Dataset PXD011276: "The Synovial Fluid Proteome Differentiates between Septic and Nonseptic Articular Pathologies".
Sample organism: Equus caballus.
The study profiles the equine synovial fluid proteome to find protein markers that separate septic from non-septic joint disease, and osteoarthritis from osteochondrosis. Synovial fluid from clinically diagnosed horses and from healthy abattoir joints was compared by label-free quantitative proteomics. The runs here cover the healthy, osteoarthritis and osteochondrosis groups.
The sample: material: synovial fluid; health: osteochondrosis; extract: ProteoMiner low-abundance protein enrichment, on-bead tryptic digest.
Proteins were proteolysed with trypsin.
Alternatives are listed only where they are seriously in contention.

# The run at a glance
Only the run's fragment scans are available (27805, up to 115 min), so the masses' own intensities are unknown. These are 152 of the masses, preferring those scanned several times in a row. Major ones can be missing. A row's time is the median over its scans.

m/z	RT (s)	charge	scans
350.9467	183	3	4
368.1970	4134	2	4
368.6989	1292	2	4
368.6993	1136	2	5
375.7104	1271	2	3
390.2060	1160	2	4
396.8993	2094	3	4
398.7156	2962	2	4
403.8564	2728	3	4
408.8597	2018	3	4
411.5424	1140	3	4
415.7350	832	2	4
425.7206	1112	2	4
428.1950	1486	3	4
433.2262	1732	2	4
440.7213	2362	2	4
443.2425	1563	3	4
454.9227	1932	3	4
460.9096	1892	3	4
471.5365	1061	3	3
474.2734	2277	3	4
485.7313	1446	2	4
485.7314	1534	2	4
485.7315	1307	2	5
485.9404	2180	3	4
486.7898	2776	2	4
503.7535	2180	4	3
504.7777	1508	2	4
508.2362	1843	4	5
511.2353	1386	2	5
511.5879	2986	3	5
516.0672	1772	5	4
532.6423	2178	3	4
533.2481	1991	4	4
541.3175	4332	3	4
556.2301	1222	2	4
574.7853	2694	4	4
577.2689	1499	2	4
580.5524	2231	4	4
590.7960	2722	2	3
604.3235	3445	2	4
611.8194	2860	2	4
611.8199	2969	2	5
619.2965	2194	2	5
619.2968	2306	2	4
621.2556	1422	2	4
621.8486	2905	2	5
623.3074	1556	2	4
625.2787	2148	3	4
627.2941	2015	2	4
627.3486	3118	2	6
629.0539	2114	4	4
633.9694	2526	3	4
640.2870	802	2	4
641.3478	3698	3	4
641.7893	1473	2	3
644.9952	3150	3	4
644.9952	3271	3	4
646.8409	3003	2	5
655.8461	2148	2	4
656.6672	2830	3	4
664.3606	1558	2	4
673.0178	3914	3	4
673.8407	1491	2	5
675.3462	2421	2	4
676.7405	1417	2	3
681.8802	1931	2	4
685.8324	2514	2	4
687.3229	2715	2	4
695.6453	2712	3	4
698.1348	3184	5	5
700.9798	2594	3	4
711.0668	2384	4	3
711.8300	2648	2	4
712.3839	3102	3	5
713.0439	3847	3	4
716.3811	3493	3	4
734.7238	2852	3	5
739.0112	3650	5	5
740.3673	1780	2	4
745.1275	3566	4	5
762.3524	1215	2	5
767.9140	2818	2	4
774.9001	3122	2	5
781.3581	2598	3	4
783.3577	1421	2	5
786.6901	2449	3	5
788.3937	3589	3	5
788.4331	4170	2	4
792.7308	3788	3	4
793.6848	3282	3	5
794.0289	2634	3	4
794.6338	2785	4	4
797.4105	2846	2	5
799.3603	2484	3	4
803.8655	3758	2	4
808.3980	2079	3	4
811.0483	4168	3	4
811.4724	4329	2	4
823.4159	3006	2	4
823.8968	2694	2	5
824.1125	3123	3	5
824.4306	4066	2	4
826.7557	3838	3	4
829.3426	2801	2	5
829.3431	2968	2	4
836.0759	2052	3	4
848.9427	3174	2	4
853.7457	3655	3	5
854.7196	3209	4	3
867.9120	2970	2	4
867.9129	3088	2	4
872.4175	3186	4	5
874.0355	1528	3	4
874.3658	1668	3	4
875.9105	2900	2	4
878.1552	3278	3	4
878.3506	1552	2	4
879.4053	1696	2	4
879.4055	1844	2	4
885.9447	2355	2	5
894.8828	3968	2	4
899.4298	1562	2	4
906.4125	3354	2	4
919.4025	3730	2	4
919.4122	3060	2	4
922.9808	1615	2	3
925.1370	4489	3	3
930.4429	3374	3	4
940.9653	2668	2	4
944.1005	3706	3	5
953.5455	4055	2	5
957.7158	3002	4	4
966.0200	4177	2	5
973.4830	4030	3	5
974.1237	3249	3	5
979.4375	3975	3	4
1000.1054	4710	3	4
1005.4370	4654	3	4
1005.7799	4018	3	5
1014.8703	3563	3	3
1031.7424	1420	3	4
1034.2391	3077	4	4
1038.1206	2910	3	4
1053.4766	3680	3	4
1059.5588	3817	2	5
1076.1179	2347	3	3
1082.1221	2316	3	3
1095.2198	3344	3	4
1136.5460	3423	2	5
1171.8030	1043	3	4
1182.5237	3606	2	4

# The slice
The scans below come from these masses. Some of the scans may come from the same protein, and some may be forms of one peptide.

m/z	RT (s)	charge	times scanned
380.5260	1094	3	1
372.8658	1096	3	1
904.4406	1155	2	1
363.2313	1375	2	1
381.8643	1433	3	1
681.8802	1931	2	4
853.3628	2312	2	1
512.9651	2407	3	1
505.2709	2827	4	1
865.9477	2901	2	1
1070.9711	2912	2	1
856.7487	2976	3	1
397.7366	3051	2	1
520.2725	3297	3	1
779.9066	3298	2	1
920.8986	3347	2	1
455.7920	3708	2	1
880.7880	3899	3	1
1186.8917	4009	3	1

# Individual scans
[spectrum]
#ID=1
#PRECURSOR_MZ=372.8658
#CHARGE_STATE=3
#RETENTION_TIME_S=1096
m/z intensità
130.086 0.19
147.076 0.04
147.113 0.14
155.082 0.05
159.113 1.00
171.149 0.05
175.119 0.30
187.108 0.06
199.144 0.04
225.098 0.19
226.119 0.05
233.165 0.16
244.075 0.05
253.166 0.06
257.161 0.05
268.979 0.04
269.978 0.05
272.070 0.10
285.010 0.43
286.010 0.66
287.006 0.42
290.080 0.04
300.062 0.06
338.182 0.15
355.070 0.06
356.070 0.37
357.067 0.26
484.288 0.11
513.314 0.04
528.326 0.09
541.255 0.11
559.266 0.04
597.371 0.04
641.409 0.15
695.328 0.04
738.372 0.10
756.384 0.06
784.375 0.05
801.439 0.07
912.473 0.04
Peak labels: 130.086 [y1-NH3], 147.113 [y1], 159.113 [a2], 187.108 [b2], 226.119 [int(PGA)], 257.161 [y3-H2O], 528.326 [y5], 559.266 [int(EC[+57.0215]LR)], 641.409 [y6], 801.439 [y7], 912.473 [y8-H2O]
Sequences that fit:
#1 SVEC[+57.0215]LRPGAK (firm, 99%)

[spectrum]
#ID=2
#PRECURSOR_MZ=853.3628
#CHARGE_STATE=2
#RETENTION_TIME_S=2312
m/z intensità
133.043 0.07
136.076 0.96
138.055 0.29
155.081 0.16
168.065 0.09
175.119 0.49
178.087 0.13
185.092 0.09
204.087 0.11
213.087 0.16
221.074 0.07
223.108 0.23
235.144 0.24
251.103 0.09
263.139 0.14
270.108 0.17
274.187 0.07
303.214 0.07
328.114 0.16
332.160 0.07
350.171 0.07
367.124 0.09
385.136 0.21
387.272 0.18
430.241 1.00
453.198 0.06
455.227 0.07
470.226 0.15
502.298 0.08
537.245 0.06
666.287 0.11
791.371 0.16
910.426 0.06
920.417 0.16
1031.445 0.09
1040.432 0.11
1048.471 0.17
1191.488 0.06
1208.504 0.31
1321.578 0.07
Peak labels: 133.043 [immonium C(cam)], 155.081 [b2], 175.119 [y1], 270.108 [b3], 274.187 [y2], 328.114 [int(PDD)], 367.124 [b4-H2O], 385.136 [b4], 387.272 [y3], 502.298 [y4], 791.371 [y6], 920.417 [y7], 1031.445 [y8-NH3], 1048.471 [y8], 1208.504 [y9], 1321.578 [y10]
Sequences that fit:
#1 GPDDLC[+57.0215]QEC[+57.0215]EDIVR (firm, 99%)

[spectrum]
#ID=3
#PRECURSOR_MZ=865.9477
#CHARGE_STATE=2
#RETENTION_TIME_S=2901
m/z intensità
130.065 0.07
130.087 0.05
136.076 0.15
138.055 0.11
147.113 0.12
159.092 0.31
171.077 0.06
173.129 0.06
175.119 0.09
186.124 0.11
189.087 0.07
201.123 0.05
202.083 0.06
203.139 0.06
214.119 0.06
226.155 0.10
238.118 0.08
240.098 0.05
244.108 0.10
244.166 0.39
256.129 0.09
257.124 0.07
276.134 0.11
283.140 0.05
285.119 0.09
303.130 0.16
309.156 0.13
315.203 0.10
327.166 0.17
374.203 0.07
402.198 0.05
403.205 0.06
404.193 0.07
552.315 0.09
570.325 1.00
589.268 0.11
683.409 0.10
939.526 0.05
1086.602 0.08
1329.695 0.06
Peak labels: 130.087 [y1-NH3], 136.076 [immonium Y], 147.113 [y1], 159.092 [immonium W], 226.155 [y2-H2O], 238.118 [int(PGT-H2O)], 244.166 [y2], 256.129 [int(PGT)], 257.124 [int(QQ)], 315.203 [y3], 327.166 [int(PGTA)], 552.315 [y6-H2O], 570.325 [y6], 683.409 [y7], 939.526 [y9]
Sequences that fit:
#1 GGYGASWLQQIPGTAPK (good, 90%)

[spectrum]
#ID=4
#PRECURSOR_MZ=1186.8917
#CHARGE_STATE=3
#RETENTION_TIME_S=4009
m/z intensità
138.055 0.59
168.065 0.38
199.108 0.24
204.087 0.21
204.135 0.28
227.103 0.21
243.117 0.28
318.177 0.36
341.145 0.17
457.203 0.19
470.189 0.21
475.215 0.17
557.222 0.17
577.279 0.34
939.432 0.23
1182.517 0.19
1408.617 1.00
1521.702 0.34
Peak labels: 199.108 [int(PE-CO)], 204.135 [y2], 227.103 [int(PE)], 318.177 [y3], 341.145 [int(PEN)], 457.203 [b5-H2O], 470.189 [int(PENE)], 475.215 [b5], 557.222 [int(PENES)], 577.279 [y5], 939.432 [y8], 1182.517 [y10], 1408.617 [y12], 1521.702 [y13]
Sequences that fit:
#1 TTNSAWGLAAVVC[+57.0215]YTQNTVLPENESFQC[+57.0215]VNGK (good, 90%)

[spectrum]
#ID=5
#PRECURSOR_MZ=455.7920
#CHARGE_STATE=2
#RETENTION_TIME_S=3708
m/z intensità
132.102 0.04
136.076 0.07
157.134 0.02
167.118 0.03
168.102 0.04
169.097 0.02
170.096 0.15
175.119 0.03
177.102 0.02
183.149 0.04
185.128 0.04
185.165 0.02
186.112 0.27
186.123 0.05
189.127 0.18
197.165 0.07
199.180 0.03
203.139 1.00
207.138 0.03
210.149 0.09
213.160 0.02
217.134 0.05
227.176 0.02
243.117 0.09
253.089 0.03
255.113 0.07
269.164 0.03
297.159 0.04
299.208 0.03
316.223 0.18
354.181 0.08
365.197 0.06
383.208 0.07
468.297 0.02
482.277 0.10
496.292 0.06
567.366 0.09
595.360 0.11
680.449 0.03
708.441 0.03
Peak labels: none made
Sequences that fit: not identified

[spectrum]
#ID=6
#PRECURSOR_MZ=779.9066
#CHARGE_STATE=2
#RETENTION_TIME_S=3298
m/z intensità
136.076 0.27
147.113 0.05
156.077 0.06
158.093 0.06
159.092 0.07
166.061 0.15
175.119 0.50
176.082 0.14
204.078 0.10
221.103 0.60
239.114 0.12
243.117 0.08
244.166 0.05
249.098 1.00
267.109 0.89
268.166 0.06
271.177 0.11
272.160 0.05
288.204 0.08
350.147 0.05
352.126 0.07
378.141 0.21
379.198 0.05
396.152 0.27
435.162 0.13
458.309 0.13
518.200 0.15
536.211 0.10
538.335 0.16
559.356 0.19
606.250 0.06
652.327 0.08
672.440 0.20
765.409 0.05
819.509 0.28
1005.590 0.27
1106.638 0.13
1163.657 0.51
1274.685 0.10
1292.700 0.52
Peak labels: 158.093 [y1-NH3], 159.092 [immonium W], 175.119 [y1], 239.114 [a2], 249.098 [b2-H2O], 267.109 [b2], 271.177 [y2-NH3], 272.160 [int(LTG)], 288.204 [y2], 378.141 [b3-H2O], 396.152 [b3], 435.162 [b4-H2O], 458.309 [y4], 536.211 [b5-H2O], 559.356 [y5], 672.440 [y6], 819.509 [y7], 1005.590 [y8], 1106.638 [y9], 1163.657 [y10], 1274.685 [y11-H2O], 1292.700 [y11]
Sequences that fit:
#1 EHEGTWFLTGILR (firm, 99%)

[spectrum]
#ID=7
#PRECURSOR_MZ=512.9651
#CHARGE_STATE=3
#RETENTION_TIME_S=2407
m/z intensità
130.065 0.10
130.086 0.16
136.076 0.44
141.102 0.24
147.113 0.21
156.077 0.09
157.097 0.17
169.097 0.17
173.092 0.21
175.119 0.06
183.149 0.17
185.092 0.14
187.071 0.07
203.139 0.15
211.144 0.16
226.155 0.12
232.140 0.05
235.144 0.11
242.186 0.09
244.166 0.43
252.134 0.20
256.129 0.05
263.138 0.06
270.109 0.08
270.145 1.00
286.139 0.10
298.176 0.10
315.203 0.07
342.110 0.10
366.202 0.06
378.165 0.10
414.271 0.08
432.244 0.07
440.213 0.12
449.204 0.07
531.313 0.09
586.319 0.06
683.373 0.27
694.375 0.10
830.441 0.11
Peak labels: 130.086 [y1-NH3], 141.102 [a2], 147.113 [y1], 169.097 [b2], 226.155 [y2-H2O], 244.166 [y2], 256.129 [b3], 270.109 [int(PGD)], 286.139 [int(DVA)], 298.176 [y3-NH3], 315.203 [y3], 414.271 [y4], 440.213 [int(PGDVA)], 586.319 [y6], 683.373 [y7], 830.441 [y8]
Sequences that fit:
#1 APSPIIKFPGDVAPK (firm, 99%)

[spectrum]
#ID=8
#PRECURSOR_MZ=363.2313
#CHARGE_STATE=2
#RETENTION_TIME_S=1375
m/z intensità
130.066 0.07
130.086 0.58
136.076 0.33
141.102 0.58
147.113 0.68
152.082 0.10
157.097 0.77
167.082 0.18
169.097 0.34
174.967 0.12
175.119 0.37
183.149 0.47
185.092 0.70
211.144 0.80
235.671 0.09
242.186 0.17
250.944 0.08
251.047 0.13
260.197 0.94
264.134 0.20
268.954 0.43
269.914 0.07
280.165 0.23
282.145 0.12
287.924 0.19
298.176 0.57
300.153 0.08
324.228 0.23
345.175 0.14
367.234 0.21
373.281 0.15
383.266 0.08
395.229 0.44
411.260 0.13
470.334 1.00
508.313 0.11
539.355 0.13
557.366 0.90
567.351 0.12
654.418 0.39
Peak labels: 130.086 [y1-NH3], 141.102 [a2], 147.113 [y1], 157.097 [int(PS-CO)], 167.082 [int(PS-H2O)], 169.097 [b2], 183.149 [int(PI-CO)], 185.092 [int(PS)], 211.144 [int(PI)], 235.671 [y4 2+], 242.186 [y2-H2O], 260.197 [y2], 264.134 [int(PSP-H2O)], 280.165 [int(SPI-H2O)], 282.145 [int(PSP)], 298.176 [int(SPI)], 324.228 [int(PII)], 373.281 [y3], 395.229 [int(PSPI)], 411.260 [int(SPII)], 470.334 [y4], 508.313 [int(PSPII)], 539.355 [y5-H2O], 557.366 [y5], 654.418 [y6]
Sequences that fit:
#1 APSPIIK (firm, 99%)

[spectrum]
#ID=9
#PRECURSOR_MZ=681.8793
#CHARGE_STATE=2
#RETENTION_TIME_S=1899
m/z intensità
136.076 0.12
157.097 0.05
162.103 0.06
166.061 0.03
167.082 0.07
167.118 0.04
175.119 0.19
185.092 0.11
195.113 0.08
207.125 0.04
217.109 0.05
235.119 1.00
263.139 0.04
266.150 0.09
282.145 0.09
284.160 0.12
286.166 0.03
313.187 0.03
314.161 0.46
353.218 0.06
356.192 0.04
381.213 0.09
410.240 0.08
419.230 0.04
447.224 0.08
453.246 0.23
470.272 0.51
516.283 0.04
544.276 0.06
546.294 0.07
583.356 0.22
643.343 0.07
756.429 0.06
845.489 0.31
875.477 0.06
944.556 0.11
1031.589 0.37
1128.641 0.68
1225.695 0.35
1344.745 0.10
Peak labels: 136.076 [immonium Y], 157.097 [int(PS-CO)], 167.082 [int(PS-H2O)], 167.118 [int(PP-CO)], 175.119 [y1], 185.092 [int(PS)], 195.113 [int(PP)], 207.125 [a2], 217.109 [b2-H2O], 235.119 [b2], 263.139 [int(VY)], 266.150 [int(PSV-H2O)], 282.145 [int(PPS)], 284.160 [int(PSV)], 314.161 [b3-H2O], 356.192 [y3-NH3], 381.213 [int(PPSV)], 447.224 [int(PSVY)], 453.246 [y4-NH3], 470.272 [y4], 544.276 [int(PPSVY)], 546.294 [int(PSVYV)], 583.356 [y5], 643.343 [int(PPSVYV)], 845.489 [y7], 875.477 [b8-H2O], 944.556 [y8], 1031.589 [y9], 1128.641 [y10], 1225.695 [y11]
Sequences that fit:
#1 HPPSVYVLPPTR (firm, 99%)

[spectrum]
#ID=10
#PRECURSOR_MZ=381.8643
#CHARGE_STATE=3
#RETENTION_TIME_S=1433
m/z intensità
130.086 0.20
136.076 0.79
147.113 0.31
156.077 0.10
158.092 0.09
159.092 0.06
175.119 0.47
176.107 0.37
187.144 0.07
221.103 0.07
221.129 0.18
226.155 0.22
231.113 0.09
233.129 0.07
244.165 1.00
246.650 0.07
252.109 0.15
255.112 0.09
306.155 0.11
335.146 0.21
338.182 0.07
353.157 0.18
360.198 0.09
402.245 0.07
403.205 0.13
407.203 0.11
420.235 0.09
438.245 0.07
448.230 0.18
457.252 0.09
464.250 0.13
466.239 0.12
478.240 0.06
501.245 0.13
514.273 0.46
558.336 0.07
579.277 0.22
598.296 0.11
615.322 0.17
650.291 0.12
Peak labels: 130.086 [y1-NH3], 136.076 [immonium Y], 147.113 [y1], 226.155 [y2-H2O], 244.165 [y2], 252.109 [b3], 335.146 [b4-H2O], 353.157 [b4], 438.245 [a5], 448.230 [b5-H2O], 464.250 [y4], 466.239 [b5], 579.277 [y5]
Sequences that fit:
#1 GGHTLVDGYPK (firm, 99%)

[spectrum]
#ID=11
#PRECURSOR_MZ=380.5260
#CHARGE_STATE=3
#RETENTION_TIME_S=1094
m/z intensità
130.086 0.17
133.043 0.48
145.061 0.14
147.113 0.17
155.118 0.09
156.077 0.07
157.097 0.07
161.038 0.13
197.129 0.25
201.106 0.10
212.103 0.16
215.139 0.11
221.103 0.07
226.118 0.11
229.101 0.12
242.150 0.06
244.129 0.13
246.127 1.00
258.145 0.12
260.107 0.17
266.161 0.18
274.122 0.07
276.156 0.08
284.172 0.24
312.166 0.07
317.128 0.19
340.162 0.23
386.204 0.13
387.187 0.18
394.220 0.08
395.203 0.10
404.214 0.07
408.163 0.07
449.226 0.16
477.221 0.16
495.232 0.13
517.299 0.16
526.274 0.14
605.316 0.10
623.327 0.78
Peak labels: 130.086 [y1-NH3], 133.043 [immonium C(cam)], 145.061 [b2], 147.113 [y1], 226.118 [b3-H2O], 244.129 [b3], 266.161 [y2-H2O], 284.172 [y2], 312.166 [y5 2+], 317.128 [int(GVC[+57.0215])], 340.162 [int(PNQ)], 394.220 [y3-H2O], 395.203 [y3-NH3], 477.221 [int(PNQH)], 526.274 [y4], 623.327 [y5]
Sequences that fit:
#1 SGVC[+57.0215]IPNQHK (firm, 99%)

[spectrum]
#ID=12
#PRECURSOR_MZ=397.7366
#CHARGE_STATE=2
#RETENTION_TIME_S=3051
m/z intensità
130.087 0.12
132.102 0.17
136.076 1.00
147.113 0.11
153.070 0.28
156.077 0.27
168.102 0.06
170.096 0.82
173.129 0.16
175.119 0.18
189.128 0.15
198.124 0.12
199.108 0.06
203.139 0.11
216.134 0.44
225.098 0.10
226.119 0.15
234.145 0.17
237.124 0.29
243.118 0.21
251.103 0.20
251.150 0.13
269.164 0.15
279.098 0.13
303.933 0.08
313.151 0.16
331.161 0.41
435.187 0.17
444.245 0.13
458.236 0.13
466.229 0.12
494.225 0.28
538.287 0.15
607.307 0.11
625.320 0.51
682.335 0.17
Peak labels: none made
Sequences that fit: unknown

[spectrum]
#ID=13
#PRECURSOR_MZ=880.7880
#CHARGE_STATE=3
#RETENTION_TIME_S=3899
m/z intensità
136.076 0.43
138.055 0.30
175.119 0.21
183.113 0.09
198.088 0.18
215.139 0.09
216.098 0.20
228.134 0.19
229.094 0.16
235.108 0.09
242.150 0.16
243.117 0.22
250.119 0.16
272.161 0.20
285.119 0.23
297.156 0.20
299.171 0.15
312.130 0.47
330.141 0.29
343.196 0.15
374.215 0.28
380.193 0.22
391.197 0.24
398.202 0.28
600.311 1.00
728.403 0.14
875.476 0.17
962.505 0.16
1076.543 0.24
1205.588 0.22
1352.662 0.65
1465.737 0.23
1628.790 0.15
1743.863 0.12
Peak labels: 136.076 [immonium Y], 175.119 [y1], 198.088 [int(NT-H2O)], 215.139 [int(TL)], 216.098 [int(NT)], 228.134 [int(LN)], 229.094 [b3], 235.108 [int(SF)], 242.150 [int(GLA)], 272.161 [int(LTG)], 299.171 [int(ALN)], 312.130 [b4-H2O], 330.141 [b4], 343.196 [int(TGLA)], 374.215 [y4], 391.197 [int(LNY)], 600.311 [y6], 728.403 [y7], 875.476 [y8], 962.505 [y9], 1076.543 [y10], 1205.588 [y11], 1352.662 [y12], 1465.737 [y13], 1628.790 [y14]
Sequences that fit:
#1 GGNTLTGLALNYIFENSFKPEAGAR (firm, 99%)

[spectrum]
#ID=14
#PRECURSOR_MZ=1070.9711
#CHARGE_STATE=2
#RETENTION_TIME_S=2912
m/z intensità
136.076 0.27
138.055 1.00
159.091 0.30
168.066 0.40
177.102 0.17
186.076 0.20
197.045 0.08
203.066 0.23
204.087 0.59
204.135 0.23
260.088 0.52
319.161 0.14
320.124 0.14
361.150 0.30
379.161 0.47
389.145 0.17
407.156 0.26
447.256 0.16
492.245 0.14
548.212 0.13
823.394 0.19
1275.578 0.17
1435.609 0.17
Peak labels: 136.076 [immonium Y], 159.091 [immonium W], 203.066 [b2], 204.135 [y2], 260.088 [b3], 319.161 [y3], 320.124 [int(DGF)], 379.161 [a4], 389.145 [b4-H2O], 407.156 [b4], 447.256 [y4], 823.394 [y7], 1275.578 [y11], 1435.609 [y12]
Sequences that fit:
#1 SDGFLWC[+57.0215]STTYNFDKDGK (firm, 99%)

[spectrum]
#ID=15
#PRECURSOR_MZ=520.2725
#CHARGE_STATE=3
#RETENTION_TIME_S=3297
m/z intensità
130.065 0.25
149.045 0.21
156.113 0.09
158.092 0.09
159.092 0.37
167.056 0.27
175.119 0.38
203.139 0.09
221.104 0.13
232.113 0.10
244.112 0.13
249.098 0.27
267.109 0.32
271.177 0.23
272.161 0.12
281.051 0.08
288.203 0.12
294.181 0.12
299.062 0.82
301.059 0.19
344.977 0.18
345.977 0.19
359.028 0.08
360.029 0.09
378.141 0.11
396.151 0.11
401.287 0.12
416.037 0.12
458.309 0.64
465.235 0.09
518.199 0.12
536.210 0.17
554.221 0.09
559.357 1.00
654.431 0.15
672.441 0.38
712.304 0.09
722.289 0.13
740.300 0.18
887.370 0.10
The same neutral mass as scan 6, at another charge and at about the same time. Shared peaks include that scan's b2, b3, y1, y2, y4, y5 and y6.
Peak labels: 158.092 [y1-NH3], 159.092 [immonium W], 175.119 [y1], 249.098 [b2-H2O], 267.109 [b2], 271.177 [y2-NH3], 272.161 [int(LTG)], 288.203 [y2], 378.141 [b3-H2O], 396.151 [b3], 401.287 [y3], 458.309 [y4], 536.210 [b5-H2O], 554.221 [b5], 559.357 [y5], 654.431 [y6-H2O], 672.441 [y6], 712.304 [a6], 722.289 [b6-H2O], 740.300 [b6], 887.370 [b7]
Sequences that fit:
#1 EHEGTWFLTGILR (firm, 99%)

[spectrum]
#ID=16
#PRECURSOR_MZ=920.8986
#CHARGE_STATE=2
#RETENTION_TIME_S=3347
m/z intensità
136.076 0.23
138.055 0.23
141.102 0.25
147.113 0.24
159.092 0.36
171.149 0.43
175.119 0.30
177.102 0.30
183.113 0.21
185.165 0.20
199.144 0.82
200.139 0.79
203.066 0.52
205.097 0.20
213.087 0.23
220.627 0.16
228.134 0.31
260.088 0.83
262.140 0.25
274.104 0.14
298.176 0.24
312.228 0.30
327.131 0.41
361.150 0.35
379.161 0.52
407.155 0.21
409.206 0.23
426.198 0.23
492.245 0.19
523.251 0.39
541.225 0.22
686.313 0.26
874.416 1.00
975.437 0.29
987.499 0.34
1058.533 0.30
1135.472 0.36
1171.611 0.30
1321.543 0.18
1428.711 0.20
Against scan 14, this peptide measures about 300.14 Da lighter. Recurring here: that scan's b2, b3 and b4. Moved by the same mass: that scan's y4 to 147.113 (y1 here), y7 to 523.251 (y4 here), y11 to 975.437 (y8 here), y12 to 1135.472 (y9 here).
Peak labels: 136.076 [immonium Y], 147.113 [y1], 159.092 [immonium W], 203.066 [b2], 260.088 [b3], 262.140 [y2], 379.161 [a4], 407.155 [b4], 409.206 [y3], 523.251 [y4], 686.313 [y5], 975.437 [y8], 1135.472 [y9], 1321.543 [y10]
Sequences that fit:
#1 SDGFLWC[+57.0215]STTYNFDK (firm, 99%)

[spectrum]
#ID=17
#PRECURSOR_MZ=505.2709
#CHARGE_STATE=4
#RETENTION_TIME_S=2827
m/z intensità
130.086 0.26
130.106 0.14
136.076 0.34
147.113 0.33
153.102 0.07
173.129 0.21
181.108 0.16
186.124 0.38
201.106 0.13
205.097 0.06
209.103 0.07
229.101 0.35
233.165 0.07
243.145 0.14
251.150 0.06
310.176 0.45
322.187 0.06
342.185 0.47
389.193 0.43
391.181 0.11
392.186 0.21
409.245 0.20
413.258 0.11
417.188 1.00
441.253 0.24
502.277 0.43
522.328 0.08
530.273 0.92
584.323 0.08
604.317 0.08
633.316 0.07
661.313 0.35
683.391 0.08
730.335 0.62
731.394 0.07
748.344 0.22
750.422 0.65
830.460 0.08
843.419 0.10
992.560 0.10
Peak labels: 130.086 [y1-NH3], 136.076 [immonium Y], 147.113 [y1], 181.108 [int(AH-CO)], 186.124 [int(GK)], 201.106 [int(PM-CO)], 205.097 [int(FG)], 209.103 [int(AH)], 229.101 [int(PM)], 243.145 [int(GGK)], 251.150 [int(HL)], 310.176 [y2], 322.187 [int(AHL)], 342.185 [int(PMI)], 409.245 [y3], 417.188 [b4-H2O], 441.253 [int(PMIV)], 522.328 [y4], 530.273 [b5-H2O], 604.317 [int(PMIVY)], 661.313 [b6-H2O], 748.344 [b7-H2O], 750.422 [y6], 992.560 [y9]
Sequences that fit:
#1 EPAHLMSLFGGKPMIVYK (good, 90%)

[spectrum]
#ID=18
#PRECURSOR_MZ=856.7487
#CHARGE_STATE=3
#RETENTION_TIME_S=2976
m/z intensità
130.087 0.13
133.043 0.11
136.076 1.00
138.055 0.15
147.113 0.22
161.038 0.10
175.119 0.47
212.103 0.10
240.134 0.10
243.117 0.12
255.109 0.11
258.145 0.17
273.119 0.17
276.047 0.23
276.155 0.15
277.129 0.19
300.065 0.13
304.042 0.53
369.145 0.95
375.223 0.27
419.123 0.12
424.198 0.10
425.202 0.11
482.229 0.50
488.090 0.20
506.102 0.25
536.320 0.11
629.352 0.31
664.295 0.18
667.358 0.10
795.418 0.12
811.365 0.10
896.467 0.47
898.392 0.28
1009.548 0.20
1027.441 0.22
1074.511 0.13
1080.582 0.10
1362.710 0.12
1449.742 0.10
Peak labels: 136.076 [immonium Y], 175.119 [y1], 255.109 [b3-H2O], 273.119 [b3], 536.320 [y4], 667.358 [y5], 795.418 [y6], 896.467 [y7], 1009.548 [y8], 1080.582 [y9], 1362.710 [y12], 1449.742 [y13]
Sequences that fit:
#1 GSQFVYGDHQSPNAAITQMTFLR (good, 90%)

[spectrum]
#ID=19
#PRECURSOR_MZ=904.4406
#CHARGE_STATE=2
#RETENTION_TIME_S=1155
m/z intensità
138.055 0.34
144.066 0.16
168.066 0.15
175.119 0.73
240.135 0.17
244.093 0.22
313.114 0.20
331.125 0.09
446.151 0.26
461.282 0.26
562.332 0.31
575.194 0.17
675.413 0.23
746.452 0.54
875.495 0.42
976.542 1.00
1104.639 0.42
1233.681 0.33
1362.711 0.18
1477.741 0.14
Peak labels: 175.119 [y1], 244.093 [int(QD)], 313.114 [b3-H2O], 331.125 [b3], 446.151 [b4], 461.282 [y4], 562.332 [y5], 575.194 [b5], 675.413 [y6], 746.452 [y7], 875.495 [y8], 976.542 [y9], 1104.639 [y10], 1233.681 [y11], 1362.711 [y12], 1477.741 [y13]
Sequences that fit:
#1 DSQDEEKTEALTSAKR (firm, 99%)

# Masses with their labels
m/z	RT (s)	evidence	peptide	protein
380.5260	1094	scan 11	SGVC[+57.0215]IPNQHK	CFI
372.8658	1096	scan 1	SVEC[+57.0215]LRPGAK	CFI
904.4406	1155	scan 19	DSQDEEKTEALTSAKR	GSN
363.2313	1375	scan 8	APSPIIK	MMP2
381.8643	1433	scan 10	GGHTLVDGYPK	HPX
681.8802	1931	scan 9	HPPSVYVLPPTR	IGHM
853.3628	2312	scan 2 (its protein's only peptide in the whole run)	GPDDLC[+57.0215]QEC[+57.0215]EDIVR	SFTPB (rests on one peptide)
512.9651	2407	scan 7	APSPIIKFPGDVAPK	MMP2
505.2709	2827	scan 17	EPAHLMSLFGGKPMIVYK	GSN
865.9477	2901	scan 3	GGYGASWLQQIPGTAPK	Immunoglobulin V-set domain-containing protein (A0A5F5PZ33)
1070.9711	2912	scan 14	SDGFLWC[+57.0215]STTYNFDKDGK	MMP2
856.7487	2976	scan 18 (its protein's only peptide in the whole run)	GSQFVYGDHQSPNAAITQMTFLR	COL5A2 (rests on one peptide)
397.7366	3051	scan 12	no label	-
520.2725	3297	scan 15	EHEGTWFLTGILR	PROZ
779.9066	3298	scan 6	EHEGTWFLTGILR	PROZ
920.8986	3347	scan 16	SDGFLWC[+57.0215]STTYNFDK	MMP2
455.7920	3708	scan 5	no label	-
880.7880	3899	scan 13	GGNTLTGLALNYIFENSFKPEAGAR	COL14A1
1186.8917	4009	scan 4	TTNSAWGLAAVVC[+57.0215]YTQNTVLPENESFQC[+57.0215]VNGK	CFI

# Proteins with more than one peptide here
- Scans 1, 4 and 11: 3 peptides of Complement factor I (CFI, A0A9L0RE17). These scans cover residues 150-159, 261-292 and 327-336 of its 671 residues.
- Scans 7, 8, 14 and 16: 4 peptides of 72 kDa type IV collagenase (MMP2, A0A3Q2H348). These scans cover residues 31-45 and 254-271 of its 659 residues.
- Scans 17 and 19: 2 peptides of Gelsolin (GSN, Q28372). These scans cover residues 480-497 and 663-678 of its 731 residues.